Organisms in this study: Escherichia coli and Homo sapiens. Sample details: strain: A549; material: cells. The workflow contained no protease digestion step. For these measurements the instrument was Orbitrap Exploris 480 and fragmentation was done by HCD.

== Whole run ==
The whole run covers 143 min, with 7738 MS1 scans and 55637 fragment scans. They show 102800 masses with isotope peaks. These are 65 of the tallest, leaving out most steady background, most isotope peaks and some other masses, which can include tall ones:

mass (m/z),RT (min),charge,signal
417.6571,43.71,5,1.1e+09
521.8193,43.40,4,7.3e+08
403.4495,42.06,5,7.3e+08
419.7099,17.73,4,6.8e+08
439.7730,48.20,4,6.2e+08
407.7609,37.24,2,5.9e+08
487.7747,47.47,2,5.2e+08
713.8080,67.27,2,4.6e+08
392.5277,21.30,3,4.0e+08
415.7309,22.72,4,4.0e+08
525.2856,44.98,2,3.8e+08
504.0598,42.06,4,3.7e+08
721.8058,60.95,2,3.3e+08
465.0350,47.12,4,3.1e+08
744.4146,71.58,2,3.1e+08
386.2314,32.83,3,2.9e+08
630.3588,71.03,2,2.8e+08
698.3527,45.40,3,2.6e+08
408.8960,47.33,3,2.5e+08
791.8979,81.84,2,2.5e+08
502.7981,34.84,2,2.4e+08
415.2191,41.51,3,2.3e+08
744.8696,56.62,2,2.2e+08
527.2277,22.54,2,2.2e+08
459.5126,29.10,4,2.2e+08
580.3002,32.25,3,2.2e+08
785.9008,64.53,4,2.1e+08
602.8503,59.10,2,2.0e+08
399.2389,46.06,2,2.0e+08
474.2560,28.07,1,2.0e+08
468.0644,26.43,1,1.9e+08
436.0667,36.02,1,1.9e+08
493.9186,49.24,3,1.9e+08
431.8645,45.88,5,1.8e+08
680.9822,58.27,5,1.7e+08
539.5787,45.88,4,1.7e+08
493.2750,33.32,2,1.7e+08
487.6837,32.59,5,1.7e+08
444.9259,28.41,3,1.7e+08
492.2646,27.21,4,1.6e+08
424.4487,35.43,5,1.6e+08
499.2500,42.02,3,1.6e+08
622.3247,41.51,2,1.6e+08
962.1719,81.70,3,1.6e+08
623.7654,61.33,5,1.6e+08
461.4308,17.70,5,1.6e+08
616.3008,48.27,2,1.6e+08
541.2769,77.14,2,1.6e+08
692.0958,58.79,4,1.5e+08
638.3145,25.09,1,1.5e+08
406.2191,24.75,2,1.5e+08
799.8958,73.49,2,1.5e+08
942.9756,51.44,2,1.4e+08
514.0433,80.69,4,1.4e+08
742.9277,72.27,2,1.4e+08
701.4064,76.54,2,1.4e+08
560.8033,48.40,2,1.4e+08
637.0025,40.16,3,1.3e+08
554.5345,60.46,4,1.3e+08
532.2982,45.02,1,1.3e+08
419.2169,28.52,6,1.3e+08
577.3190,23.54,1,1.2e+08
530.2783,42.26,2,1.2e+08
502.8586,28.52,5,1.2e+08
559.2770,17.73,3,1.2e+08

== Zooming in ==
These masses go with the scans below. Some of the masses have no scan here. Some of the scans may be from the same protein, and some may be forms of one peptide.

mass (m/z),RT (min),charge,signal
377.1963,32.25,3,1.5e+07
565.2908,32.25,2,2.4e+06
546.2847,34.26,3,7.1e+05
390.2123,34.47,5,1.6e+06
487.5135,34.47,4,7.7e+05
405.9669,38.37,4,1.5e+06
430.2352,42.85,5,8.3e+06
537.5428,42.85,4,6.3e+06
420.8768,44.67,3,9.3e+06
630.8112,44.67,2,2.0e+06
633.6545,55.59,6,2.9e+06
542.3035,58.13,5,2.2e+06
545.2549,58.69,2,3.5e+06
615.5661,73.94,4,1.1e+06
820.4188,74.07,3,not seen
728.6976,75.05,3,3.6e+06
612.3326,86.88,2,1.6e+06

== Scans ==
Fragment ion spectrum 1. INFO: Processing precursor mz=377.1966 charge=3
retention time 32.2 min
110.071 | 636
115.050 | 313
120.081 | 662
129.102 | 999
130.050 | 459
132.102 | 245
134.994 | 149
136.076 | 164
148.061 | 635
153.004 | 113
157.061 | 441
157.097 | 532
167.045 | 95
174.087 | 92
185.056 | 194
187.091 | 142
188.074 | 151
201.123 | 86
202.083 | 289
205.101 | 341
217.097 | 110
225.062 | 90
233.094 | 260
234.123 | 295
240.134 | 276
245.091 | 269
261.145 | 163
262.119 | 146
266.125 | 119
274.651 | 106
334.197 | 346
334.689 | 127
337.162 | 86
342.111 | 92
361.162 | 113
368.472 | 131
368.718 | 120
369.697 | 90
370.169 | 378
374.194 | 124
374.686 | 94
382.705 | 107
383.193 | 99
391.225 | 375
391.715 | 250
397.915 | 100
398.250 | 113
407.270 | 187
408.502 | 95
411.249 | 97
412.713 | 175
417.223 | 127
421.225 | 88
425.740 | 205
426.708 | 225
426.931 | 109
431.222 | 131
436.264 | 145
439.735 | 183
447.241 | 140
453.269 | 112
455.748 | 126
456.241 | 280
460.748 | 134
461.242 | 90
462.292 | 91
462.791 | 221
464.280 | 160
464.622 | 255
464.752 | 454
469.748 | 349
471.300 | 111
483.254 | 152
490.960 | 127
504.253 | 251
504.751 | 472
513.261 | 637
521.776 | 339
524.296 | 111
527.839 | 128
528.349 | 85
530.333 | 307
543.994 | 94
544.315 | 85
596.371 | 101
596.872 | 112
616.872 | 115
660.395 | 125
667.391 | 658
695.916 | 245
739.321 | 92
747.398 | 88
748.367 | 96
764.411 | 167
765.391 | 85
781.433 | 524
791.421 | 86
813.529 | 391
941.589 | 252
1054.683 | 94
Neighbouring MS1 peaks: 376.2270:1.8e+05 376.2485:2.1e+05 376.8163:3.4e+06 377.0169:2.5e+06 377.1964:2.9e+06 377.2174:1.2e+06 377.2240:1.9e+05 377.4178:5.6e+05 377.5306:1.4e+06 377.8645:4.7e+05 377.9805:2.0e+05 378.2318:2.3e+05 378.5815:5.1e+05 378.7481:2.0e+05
Leading candidate: SNFNHRLLE [99%]
Protein: Aldo-keto reductase family 1 member C2 (AKR1C2, P52895)
Peak identities:
Imm-H: 110.071
Imm-F: 120.081
y1-H2O: 130.050
y1: 148.061
a2: 174.087
b2-NH3: 185.056
b2: 202.083
y2: 261.145
y5^2: 334.197
b6-NH3^2: 370.169
y6-NH3^2: 382.705
y6^2: 391.225
b7-NH3^2: 426.708
y7-H2O^2: 455.748
y7-NH3^2: 456.241
y7^2: 464.752
b8-NH3^2: 483.254
y8-NH3^2: 513.261
y8^2: 521.776
y4: 530.333
y5: 667.391
y6-NH3: 764.411
y6: 781.433

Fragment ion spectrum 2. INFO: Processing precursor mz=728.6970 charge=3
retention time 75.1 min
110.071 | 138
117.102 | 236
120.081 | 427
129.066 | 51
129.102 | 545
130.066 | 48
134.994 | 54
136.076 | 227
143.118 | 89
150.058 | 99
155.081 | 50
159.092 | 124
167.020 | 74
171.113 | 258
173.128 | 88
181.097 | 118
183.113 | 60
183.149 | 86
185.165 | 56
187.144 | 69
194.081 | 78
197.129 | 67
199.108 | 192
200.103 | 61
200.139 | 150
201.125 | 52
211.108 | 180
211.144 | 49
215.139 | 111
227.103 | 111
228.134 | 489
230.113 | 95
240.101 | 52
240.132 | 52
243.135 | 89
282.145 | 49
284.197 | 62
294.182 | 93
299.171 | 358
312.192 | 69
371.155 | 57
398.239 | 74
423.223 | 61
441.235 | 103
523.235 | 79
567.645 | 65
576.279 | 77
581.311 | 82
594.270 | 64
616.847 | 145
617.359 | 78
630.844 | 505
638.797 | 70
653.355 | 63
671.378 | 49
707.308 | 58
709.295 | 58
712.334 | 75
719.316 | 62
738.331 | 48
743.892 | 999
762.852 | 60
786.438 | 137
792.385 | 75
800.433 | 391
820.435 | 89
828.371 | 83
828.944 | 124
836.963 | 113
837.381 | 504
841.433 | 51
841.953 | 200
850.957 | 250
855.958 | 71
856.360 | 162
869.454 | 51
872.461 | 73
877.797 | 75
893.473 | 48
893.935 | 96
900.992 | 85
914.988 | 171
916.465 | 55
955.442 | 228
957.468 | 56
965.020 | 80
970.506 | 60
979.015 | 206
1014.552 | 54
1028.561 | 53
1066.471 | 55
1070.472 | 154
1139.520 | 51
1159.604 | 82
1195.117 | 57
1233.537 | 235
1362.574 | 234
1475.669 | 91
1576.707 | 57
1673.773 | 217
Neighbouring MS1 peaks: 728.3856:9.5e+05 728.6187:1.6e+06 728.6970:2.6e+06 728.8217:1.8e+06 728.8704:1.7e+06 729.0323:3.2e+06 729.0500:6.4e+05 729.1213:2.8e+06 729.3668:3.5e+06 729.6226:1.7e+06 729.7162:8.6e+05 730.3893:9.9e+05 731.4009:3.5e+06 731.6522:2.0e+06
Leading candidate: VQAVIPTIEYDYTRHFTM [99%]
Protein: Ubiquitin-like-conjugating enzyme ATG3 (ATG3, Q9NT62)
Peak identities:
Imm-H: 110.071
Imm-F: 120.081
Imm-Y: 136.076
y1: 150.058
a2: 200.139
b2-NH3: 211.108
b2: 228.134
b3-NH3: 282.145
internal-AVI: 284.197
internal-IPT-H2O: 294.182
b3: 299.171
internal-IPT: 312.192
b4: 398.239
internal-RHF: 441.235
y11^2: 738.331
y6: 792.385
y13-H2O^2: 828.371
y13^2: 837.381
y14^2: 893.935
y7: 955.442
y8: 1070.472
y9: 1233.537
y10: 1362.574
y11: 1475.669
y12: 1576.707
y13: 1673.773

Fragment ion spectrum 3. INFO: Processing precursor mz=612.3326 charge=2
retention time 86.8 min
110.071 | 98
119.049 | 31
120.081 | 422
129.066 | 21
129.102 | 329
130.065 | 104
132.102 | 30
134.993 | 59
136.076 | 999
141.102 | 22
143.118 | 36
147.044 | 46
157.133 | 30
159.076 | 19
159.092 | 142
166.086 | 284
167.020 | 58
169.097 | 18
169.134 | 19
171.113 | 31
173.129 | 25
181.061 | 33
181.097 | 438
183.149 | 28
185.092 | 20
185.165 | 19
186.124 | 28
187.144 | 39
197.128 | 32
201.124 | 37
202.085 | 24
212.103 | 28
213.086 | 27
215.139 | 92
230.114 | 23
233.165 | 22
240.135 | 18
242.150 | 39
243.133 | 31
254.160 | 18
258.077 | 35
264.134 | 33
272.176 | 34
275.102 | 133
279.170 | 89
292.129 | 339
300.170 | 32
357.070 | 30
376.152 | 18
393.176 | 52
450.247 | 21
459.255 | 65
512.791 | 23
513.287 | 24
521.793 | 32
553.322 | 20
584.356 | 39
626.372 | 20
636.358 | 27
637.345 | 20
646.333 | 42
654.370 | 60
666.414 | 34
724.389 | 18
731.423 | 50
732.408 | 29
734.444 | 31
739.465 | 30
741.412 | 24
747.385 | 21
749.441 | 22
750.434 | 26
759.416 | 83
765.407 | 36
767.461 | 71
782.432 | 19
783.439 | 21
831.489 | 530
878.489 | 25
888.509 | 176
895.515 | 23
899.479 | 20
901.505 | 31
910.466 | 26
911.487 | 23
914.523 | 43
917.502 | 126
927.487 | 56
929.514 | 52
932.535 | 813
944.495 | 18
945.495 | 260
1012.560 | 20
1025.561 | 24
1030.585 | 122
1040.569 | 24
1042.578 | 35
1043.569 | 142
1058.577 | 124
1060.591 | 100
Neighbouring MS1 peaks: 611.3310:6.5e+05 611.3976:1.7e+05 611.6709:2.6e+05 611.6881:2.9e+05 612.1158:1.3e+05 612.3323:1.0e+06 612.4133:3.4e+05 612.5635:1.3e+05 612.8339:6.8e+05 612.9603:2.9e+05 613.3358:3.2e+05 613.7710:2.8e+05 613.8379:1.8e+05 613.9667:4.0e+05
Leading candidate: YQTPRLWLF [99%]
Protein: Ubiquitin-like-conjugating enzyme ATG3 (ATG3, Q9NT62)
Peak identities:
Imm-F: 120.081
Imm-Y: 136.076
Imm-W: 159.092
y1: 166.086
internal-QT-H2O: 212.103
internal-QT: 230.114
internal-PR: 254.160
a2: 264.134
internal-LW-CO: 272.176
b2-NH3: 275.102
y2: 279.170
b2: 292.129
internal-LW: 300.170
b3-NH3: 376.152
b3: 393.176
y8-H2O^2: 521.793
internal-PRLW: 553.322
b5: 646.333
a6: 731.423
b6: 759.416
y6: 831.489
y7-H2O: 914.523
a7: 917.502
b7-H2O: 927.487
y7: 932.535
b7: 945.495
a8: 1030.585
b8-H2O: 1040.569
y8-H2O: 1042.578
y8-NH3: 1043.569
b8: 1058.577
y8: 1060.591

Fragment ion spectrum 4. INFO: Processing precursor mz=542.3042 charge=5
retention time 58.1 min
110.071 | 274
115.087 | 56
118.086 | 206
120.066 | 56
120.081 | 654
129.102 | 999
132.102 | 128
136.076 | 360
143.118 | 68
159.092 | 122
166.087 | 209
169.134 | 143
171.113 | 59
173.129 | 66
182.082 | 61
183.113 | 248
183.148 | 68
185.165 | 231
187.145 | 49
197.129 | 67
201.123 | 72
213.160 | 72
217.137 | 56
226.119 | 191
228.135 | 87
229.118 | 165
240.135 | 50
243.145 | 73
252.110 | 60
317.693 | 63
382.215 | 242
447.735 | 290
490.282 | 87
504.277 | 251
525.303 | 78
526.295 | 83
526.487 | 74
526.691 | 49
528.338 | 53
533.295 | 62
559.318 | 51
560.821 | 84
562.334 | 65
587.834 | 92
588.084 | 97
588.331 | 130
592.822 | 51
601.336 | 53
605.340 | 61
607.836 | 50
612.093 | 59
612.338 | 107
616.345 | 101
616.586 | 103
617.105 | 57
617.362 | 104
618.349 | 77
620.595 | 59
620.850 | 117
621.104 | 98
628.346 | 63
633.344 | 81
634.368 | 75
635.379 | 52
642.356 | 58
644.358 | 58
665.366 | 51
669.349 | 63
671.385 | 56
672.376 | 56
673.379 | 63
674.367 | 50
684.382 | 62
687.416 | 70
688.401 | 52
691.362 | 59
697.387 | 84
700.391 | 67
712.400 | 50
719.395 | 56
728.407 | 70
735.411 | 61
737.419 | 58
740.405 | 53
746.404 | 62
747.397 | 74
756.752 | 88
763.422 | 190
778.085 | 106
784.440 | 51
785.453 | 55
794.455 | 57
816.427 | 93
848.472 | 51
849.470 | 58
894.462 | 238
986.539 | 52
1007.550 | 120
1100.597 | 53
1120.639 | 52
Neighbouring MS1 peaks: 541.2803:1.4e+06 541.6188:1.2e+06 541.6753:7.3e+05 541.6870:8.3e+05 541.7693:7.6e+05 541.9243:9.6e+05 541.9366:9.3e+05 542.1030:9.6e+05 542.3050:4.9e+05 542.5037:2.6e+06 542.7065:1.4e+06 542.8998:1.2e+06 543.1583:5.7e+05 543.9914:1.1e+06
Leading candidate: NHRLLEMILNKPGLKYKPVCNQV [90%]
Protein: Aldo-keto reductase family 1 member C2 (AKR1C2, P52895)
Peak identities:
Imm-H: 110.071
y1: 118.086
Imm-Y: 136.076
y2-H2O: 228.135
y2-NH3: 229.118
b2: 252.110
b5^2: 317.693
b6^2: 382.215
b7^2: 447.735
b8^2: 504.277
b9^2: 560.821
internal-PGLKYK: 687.416
y13^2: 737.419
b6: 763.422
b7: 894.462
b8: 1007.550
b9: 1120.639

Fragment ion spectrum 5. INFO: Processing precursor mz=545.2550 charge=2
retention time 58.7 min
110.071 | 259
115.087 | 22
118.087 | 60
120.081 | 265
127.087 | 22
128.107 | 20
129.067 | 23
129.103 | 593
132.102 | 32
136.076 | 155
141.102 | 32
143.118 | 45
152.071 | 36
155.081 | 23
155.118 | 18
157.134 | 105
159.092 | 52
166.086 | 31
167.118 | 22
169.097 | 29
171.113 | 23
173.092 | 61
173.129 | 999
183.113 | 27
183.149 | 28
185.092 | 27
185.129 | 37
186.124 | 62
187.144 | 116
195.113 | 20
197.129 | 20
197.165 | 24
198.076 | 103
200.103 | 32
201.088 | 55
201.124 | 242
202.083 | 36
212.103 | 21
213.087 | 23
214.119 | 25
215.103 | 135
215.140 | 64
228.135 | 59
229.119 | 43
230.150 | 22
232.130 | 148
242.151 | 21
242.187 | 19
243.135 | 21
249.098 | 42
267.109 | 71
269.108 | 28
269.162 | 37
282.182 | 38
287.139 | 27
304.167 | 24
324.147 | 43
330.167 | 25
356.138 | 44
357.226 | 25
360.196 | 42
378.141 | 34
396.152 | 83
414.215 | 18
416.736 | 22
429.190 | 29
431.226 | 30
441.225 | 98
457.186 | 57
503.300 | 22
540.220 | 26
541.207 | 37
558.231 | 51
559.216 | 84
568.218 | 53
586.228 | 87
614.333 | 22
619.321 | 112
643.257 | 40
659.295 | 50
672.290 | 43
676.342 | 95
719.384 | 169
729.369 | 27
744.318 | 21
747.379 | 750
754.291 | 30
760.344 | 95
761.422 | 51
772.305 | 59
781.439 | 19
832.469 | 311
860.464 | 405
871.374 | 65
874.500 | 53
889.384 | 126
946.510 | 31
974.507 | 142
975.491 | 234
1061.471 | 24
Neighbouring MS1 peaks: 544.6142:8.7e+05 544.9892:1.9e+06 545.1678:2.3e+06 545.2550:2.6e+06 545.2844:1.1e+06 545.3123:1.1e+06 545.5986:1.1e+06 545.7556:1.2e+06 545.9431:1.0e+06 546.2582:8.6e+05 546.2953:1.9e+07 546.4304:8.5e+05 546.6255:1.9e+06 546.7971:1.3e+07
Leading candidate: unidentified

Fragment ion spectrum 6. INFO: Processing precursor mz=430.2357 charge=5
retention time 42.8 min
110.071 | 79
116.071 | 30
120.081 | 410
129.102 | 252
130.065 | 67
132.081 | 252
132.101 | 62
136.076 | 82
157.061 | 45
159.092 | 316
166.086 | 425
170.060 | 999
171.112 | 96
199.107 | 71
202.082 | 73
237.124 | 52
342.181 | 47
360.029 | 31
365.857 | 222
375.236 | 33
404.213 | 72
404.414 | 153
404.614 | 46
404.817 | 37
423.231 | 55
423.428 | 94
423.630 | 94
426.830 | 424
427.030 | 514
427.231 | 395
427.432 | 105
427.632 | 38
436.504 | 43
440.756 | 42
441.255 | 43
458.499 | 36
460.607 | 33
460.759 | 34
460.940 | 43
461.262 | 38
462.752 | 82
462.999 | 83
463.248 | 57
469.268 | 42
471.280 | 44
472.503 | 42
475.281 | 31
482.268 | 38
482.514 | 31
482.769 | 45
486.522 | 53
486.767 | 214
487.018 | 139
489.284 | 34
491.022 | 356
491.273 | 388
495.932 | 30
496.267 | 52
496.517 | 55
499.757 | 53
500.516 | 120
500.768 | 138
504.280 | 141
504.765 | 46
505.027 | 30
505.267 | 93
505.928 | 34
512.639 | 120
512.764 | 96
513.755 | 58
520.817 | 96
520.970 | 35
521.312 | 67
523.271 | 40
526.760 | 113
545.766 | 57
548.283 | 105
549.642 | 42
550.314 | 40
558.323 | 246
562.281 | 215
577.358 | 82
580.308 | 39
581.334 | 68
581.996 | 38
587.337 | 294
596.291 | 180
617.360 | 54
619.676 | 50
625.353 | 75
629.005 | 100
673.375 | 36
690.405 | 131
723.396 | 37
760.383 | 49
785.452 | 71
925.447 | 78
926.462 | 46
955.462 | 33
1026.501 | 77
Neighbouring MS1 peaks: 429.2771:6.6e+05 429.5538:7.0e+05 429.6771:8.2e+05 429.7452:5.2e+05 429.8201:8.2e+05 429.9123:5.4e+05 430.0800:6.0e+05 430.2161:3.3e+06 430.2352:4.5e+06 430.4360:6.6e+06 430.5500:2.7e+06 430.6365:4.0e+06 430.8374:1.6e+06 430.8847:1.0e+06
Leading candidate: WSNSHRPELVRPALERSL [99%]
Protein: Aldo-keto reductase family 1 member C2 (AKR1C2, P52895)
Peak identities:
Imm-H: 110.071
y1: 132.101
Imm-W: 159.092
y3: 375.236
parent-NH3^5: 426.830
parent-NH3^5 isotope: 427.030
parent-NH3^5 2nd isotope: 427.231
parent-NH3^5 3rd isotope: 427.432
y12^3: 460.607
y12^3 isotope: 460.940
y8^2: 471.280
y4: 504.280
y13^3: 512.639
y9^2: 520.817
y14^3: 558.323
y10^2: 577.358
y15^3: 587.337
y5: 617.360
y16^3: 625.353
y12^2: 690.405
y7: 785.452

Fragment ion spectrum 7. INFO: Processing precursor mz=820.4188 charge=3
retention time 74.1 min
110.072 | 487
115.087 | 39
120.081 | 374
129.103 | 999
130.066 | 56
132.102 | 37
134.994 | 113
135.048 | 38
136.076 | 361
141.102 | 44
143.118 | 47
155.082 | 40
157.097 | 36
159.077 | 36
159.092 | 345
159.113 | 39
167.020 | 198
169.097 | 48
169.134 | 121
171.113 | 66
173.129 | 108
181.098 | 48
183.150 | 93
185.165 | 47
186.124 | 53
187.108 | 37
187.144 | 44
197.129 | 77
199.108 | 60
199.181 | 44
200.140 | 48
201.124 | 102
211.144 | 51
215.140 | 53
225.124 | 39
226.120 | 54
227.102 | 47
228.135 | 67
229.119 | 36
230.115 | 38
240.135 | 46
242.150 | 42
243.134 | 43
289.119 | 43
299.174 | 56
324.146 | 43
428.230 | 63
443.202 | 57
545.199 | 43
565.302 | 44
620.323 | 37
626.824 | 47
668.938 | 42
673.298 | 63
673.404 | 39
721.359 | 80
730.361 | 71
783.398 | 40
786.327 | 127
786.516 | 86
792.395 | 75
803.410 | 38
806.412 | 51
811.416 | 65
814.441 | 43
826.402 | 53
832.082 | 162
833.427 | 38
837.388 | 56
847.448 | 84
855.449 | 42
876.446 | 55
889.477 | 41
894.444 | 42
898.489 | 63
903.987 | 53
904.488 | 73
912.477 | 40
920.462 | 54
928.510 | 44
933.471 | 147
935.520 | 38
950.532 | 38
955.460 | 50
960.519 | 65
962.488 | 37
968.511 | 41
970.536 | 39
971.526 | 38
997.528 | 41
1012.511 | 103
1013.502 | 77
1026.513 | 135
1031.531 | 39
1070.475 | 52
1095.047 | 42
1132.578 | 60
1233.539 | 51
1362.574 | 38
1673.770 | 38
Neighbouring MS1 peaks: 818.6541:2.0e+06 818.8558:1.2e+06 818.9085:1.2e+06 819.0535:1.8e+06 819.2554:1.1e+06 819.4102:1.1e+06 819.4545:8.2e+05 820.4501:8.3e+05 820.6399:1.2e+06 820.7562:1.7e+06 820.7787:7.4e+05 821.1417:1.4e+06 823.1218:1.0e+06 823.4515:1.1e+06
Relative to scan 2, the neutral mass is about 275.17 Da heavier. Recurring here: scan 2's y8, y9, y10, y13 and y13^2. Shifted by that mass: scan 2's b4 to 673.404 (b6 here).
Leading candidate: KFVQAVIPTIEYDYTRHFTM [90%]
Protein: Ubiquitin-like-conjugating enzyme ATG3 (ATG3, Q9NT62)
Peak identities:
Imm-H: 110.072
Imm-F: 120.081
Imm-Y: 136.076
internal-VQA: 299.174
b6: 673.404
y13^2: 837.388
b15-NH3^2: 876.446
y8: 1070.475
y9: 1233.539
y10: 1362.574
y13: 1673.770

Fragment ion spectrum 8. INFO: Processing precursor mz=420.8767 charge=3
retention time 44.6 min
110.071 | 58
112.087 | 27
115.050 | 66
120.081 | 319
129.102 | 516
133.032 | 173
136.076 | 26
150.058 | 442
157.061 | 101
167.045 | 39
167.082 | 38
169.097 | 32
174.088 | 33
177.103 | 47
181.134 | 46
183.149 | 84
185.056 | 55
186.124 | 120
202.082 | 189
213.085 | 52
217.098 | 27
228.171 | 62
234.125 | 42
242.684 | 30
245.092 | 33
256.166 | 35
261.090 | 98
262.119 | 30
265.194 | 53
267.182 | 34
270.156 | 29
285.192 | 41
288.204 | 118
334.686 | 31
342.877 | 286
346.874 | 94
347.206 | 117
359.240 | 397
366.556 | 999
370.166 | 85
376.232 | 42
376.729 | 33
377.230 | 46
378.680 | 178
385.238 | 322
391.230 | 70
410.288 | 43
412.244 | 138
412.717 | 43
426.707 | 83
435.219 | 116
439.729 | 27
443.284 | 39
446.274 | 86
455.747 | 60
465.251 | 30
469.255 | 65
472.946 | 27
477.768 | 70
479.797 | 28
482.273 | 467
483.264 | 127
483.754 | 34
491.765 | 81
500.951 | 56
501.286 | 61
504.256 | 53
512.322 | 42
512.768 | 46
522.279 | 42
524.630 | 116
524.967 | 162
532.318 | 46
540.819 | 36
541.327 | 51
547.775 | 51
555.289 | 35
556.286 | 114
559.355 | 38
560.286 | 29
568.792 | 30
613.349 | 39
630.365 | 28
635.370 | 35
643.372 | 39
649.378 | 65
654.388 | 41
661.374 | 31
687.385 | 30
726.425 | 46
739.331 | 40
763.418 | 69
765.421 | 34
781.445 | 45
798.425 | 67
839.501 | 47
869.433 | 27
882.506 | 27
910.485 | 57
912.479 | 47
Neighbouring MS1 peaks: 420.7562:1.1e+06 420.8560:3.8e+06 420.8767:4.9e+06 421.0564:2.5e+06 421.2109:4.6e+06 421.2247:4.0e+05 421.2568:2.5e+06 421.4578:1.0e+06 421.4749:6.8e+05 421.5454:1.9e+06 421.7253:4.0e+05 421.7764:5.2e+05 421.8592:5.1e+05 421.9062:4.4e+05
Compared with scan 1, this peptide measures about 131.04 Da heavier. Shared peaks include that scan's b2. Shifted by that mass: that scan's y4 to 661.374 (y5 here), y5 to 798.425 (y6 here), y6 to 912.479 (y7 here).
Leading candidate: SNFNHRLLEM [99%]
Protein: Aldo-keto reductase family 1 member C2 (AKR1C2, P52895)
Peak identities:
Imm-H: 110.071
Imm-R-NH3: 112.087
Imm-F: 120.081
y1: 150.058
a2: 174.088
b2-NH3: 185.056
b2: 202.082
y2-H2O: 261.090
b6-NH3^2: 370.166
b6^2: 378.680
b7-NH3^2: 426.707
b7^2: 435.219
b8^2: 491.765
internal-RLLE: 512.322
b9-NH3^2: 547.775
b9^2: 556.286
y5-H2O: 643.372
y5: 661.374
b6-NH3: 739.331
y6: 798.425
b7: 869.433
y7: 912.479

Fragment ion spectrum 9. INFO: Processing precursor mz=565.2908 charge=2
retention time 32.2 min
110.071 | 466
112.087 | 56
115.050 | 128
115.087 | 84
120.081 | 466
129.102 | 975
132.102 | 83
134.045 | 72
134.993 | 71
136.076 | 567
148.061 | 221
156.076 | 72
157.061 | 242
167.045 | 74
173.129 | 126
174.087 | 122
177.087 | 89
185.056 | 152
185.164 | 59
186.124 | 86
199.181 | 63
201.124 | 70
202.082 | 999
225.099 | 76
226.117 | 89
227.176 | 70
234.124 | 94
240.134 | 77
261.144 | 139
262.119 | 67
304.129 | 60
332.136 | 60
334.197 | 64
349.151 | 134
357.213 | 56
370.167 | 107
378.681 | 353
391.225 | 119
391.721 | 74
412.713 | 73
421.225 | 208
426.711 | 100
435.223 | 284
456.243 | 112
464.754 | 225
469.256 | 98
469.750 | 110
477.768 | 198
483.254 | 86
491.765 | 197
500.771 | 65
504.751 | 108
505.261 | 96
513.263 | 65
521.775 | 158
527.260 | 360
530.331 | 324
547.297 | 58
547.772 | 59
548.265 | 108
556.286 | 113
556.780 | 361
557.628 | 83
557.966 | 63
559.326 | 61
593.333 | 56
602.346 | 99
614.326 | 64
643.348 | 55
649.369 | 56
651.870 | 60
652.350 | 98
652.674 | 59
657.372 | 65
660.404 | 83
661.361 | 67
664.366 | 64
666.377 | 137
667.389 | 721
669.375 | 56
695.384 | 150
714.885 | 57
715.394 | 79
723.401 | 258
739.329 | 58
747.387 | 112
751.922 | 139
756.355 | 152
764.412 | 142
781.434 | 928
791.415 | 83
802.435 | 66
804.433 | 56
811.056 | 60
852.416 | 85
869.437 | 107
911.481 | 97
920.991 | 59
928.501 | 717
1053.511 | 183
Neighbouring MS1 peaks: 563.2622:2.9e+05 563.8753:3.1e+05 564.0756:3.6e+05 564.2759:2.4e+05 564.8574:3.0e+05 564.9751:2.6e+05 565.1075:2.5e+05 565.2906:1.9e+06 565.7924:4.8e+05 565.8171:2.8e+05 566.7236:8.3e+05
Same neutral mass as scan 1, in a different charge state and at about the same time. Shared peaks include scan 1's y1, y2, y4, y5, y5^2, y6, y7^2 and y8^2.
Leading candidate: SNFNHRLLE [99%]
Protein: Aldo-keto reductase family 1 member C2 (AKR1C2, P52895)
Peak identities:
Imm-H: 110.071
Imm-R-NH3: 112.087
Imm-F: 120.081
y1: 148.061
a2: 174.087
b2-NH3: 185.056
internal-LL-CO: 199.181
b2: 202.082
internal-LL: 227.176
internal-NF-CO: 234.124
y2: 261.144
internal-NF: 262.119
y5^2: 334.197
b3: 349.151
b6-NH3^2: 370.167
b6^2: 378.681
b7-NH3^2: 426.711
b7^2: 435.223
y7-NH3^2: 456.243
y7^2: 464.754
b8-NH3^2: 483.254
b8^2: 491.765
y8-NH3^2: 513.263
y8^2: 521.775
y4: 530.331
parent-H2O^2: 556.286
parent-NH3^2: 556.780
y5: 667.389
b6-NH3: 739.329
b6: 756.355
y6-NH3: 764.412
y6: 781.434
b7-NH3: 852.416
b7: 869.437
y7-NH3: 911.481
y7: 928.501

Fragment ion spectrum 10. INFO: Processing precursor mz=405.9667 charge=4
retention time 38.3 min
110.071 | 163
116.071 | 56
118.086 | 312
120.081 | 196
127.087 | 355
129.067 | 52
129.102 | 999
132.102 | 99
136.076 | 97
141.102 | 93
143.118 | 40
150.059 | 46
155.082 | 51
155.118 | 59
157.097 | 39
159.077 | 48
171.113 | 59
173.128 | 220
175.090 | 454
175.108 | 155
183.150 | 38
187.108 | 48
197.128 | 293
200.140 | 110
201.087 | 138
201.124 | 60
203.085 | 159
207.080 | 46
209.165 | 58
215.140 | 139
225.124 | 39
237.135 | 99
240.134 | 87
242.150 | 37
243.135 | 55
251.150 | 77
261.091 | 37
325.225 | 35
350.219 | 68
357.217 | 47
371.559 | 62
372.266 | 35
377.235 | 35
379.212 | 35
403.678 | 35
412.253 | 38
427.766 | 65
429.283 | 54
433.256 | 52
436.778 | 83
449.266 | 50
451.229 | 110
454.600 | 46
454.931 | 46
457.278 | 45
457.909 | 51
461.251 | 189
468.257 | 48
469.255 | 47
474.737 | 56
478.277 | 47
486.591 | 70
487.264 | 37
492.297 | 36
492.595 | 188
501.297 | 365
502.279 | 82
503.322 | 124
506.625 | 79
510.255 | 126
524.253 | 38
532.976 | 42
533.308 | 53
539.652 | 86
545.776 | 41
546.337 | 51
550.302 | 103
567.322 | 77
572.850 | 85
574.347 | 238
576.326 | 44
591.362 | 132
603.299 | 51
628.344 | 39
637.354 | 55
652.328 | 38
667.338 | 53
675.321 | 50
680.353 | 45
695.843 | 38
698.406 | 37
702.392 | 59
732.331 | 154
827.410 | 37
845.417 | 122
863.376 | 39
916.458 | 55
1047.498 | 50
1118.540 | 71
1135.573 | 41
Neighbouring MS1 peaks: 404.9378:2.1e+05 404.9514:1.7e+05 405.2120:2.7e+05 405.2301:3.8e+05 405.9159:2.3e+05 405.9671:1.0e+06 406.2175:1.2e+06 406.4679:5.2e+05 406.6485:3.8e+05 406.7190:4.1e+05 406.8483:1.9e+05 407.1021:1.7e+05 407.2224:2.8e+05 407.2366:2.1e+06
Leading candidate: AMEKCKDAGLAKSIGV [90%]
Protein: Aldo-keto reductase family 1 member C2 (AKR1C2, P52895) (or a close relative)
Peak identities:
y1: 118.086
y2-H2O: 157.097
a2: 175.090
y2: 175.108
b2: 203.085
y4-H2O: 357.217
b7^2: 403.678
y5: 503.322
b10^2: 524.253
y6: 574.347
b13^2: 667.338
b10: 1047.498
b11: 1118.540

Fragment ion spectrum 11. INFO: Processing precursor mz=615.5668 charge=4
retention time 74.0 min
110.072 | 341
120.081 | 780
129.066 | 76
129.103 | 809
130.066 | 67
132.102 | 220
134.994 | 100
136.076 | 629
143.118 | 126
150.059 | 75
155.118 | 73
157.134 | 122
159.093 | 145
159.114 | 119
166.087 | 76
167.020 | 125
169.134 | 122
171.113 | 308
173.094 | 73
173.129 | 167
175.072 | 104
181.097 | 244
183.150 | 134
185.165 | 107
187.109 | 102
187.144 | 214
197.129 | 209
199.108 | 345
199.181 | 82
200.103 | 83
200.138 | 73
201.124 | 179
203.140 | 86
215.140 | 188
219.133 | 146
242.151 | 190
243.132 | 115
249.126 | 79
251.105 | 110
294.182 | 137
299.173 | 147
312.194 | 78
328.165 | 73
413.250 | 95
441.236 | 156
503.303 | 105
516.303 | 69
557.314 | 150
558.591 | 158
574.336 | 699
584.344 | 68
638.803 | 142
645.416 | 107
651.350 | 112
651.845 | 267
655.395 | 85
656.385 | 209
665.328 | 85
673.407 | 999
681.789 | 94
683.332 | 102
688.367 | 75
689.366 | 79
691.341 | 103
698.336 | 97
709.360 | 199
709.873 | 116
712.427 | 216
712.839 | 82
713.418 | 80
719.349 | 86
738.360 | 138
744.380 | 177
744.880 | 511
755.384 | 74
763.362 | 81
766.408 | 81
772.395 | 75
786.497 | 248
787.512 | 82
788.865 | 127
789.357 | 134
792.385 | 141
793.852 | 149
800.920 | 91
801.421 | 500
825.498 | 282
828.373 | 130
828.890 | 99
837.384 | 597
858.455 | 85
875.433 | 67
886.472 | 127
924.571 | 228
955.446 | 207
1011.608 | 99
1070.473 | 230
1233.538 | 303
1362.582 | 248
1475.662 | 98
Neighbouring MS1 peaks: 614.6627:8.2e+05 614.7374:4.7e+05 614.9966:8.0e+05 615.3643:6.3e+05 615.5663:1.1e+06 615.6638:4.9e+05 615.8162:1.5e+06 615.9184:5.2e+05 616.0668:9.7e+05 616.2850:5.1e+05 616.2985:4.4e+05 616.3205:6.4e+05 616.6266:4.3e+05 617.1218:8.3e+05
Same neutral mass as scan 7, in a different charge state and at about the same time. Shared peaks include scan 7's b6, y8, y9, y10 and y13^2.
Leading candidate: KFVQAVIPTIEYDYTRHFTM [99%]
Protein: Ubiquitin-like-conjugating enzyme ATG3 (ATG3, Q9NT62)
Peak identities:
Imm-H: 110.072
Imm-F: 120.081
Imm-Y: 136.076
y1: 150.059
y2: 251.105
internal-IPT-H2O: 294.182
internal-VQA: 299.173
internal-IPT: 312.194
internal-RHF: 441.236
b4: 503.303
b5-NH3: 557.314
y13^3: 558.591
b5: 574.336
b6-H2O: 655.395
b6-NH3: 656.385
b6: 673.407
y10^2: 681.789
y5: 691.341
b13-NH3^2: 744.380
b7: 786.497
y12^2: 788.865
y6: 792.385
y13-H2O^2: 828.373
y13^2: 837.384
y7: 955.446
y8: 1070.473
y9: 1233.538
y10: 1362.582
y11: 1475.662

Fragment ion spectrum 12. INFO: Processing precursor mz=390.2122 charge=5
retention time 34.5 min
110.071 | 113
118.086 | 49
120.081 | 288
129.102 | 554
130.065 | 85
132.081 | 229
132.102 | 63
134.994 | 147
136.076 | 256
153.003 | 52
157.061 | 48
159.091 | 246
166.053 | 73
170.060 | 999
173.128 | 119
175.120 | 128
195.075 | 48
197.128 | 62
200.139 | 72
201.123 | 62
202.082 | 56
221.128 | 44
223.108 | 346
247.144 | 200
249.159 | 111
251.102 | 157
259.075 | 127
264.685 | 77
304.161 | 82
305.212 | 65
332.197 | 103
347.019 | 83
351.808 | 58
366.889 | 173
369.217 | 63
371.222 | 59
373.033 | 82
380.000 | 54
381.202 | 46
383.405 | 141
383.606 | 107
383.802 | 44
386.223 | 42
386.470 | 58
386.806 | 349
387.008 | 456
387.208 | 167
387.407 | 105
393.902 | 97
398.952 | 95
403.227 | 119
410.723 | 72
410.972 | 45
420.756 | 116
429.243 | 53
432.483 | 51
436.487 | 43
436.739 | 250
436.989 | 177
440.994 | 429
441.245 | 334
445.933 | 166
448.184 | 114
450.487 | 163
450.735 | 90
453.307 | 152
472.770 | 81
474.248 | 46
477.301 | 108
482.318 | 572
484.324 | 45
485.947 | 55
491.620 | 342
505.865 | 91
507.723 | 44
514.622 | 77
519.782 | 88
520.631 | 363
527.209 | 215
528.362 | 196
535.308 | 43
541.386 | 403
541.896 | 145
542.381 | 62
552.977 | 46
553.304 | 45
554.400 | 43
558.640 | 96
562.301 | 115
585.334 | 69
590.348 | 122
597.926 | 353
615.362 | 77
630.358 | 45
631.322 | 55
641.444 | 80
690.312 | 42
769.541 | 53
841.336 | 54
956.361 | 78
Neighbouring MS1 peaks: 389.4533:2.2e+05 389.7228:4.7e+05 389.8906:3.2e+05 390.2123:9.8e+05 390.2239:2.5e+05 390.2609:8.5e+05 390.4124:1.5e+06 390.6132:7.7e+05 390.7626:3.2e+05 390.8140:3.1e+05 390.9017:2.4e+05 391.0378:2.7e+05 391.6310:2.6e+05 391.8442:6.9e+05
Relative to scan 6, the neutral mass is about 200.12 Da lighter. Moved by the same mass, divided by the ion's charge: scan 6's y3 to 175.120 (y1 here), y4 to 304.161 (y2 here), y7 to 585.334 (y5 here), y8^2 to 371.222 (y6^2 here), y9^2 to 420.756 (y7^2 here).
Leading candidate: WSNSHRPELVRPALER [99%]
Protein: Aldo-keto reductase family 1 member C2 (AKR1C2, P52895)
Peak identities:
Imm-H: 110.071
Imm-W: 159.091
y1: 175.120
y2: 304.161
y6^2: 371.222
parent-NH3^5: 386.806
parent-NH3^5 isotope: 387.008
parent-NH3^5 2nd isotope: 387.208
parent-NH3^5 3rd isotope: 387.407
y10^3: 393.902
y7^2: 420.756
y11^3: 445.933
y8^2: 477.301
y12^3: 491.620
y13^3: 520.631
y14^3: 558.640
y5: 585.334
y10^2: 590.348

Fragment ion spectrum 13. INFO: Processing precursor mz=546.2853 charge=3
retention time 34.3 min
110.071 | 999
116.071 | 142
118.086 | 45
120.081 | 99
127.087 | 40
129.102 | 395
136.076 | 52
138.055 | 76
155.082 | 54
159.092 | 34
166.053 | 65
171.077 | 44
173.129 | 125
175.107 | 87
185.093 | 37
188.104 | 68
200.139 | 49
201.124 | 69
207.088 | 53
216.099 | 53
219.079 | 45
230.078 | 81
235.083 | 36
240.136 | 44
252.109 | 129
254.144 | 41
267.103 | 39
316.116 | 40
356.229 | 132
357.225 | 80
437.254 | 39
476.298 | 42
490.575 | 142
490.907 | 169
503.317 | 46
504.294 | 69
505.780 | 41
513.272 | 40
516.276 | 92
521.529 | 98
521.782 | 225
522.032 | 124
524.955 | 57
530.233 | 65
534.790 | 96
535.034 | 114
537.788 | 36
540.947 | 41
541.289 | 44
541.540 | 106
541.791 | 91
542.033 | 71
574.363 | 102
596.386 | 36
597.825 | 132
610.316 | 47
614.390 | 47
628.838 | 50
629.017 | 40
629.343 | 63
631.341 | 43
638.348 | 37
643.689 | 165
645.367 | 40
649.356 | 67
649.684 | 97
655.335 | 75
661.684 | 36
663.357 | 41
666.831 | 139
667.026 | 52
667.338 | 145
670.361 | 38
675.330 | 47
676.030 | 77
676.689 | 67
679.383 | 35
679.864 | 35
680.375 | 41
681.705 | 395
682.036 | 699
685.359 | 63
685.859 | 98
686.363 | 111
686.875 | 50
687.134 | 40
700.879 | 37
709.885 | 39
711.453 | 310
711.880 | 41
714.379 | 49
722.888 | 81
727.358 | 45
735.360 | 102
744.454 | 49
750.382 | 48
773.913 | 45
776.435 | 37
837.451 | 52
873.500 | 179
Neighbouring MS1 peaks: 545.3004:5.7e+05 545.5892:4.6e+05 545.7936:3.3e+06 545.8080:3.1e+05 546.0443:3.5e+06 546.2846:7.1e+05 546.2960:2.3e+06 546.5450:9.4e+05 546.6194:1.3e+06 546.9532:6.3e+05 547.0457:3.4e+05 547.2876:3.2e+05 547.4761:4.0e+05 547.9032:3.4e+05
Against scan 10, this peptide measures about 16.00 Da heavier. Recurring here: that scan's y1, y2 and y5. Moved by the same mass, divided by the ion's charge: scan 10's b2 to 219.079, b13^2 to 675.330.
Leading candidate: AM[Oxidation]EKCKDAGLAKSIGV [90%]
Protein: Aldo-keto reductase family 1 member C2 (AKR1C2, P52895) (or a close relative)
Peak identities:
y1: 118.086
b2-CH4SO: 155.082
y2: 175.107
b2: 219.079
y5: 503.317
parent-CH4SO^3: 524.955
y13^2: 645.367
b13^2: 675.330
y14-H2O^2: 700.879
y14^2: 709.885
y8: 744.454

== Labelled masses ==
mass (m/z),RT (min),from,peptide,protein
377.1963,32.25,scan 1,SNFNHRLLE,AKR1C2
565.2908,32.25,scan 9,SNFNHRLLE,AKR1C2
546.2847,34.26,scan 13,AM[Oxidation]EKCKDAGLAKSIGV,AKR1C2 (or a close relative)
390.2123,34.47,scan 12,WSNSHRPELVRPALER,AKR1C2
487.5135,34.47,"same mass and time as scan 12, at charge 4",WSNSHRPELVRPALER,AKR1C2
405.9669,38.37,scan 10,AMEKCKDAGLAKSIGV,AKR1C2 (or a close relative)
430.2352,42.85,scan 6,WSNSHRPELVRPALERSL,AKR1C2
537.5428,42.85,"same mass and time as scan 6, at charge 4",WSNSHRPELVRPALERSL,AKR1C2
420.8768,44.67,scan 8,SNFNHRLLEM,AKR1C2
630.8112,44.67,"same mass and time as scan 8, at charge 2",SNFNHRLLEM,AKR1C2
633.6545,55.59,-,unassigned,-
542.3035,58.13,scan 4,NHRLLEMILNKPGLKYKPVCNQV,AKR1C2
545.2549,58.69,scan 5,unassigned,-
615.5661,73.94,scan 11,KFVQAVIPTIEYDYTRHFTM,ATG3
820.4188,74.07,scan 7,KFVQAVIPTIEYDYTRHFTM,ATG3
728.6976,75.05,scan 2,VQAVIPTIEYDYTRHFTM,ATG3
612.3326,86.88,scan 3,YQTPRLWLF,ATG3

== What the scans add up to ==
- Scans 1, 4, 6, 8, 9, 10, 12 and 13: 6 peptides of Aldo-keto reductase family 1 member C2 (AKR1C2, P52895). These scans cover residues 86-103 and 150-191 of its 323 residues. 1 of the peptides could also come from a close relative.
- Scans 2, 3, 7 and 11: 3 peptides of Ubiquitin-like-conjugating enzyme ATG3 (ATG3, Q9NT62). These scans cover residues 210-218 and 295-314 of its 314 residues.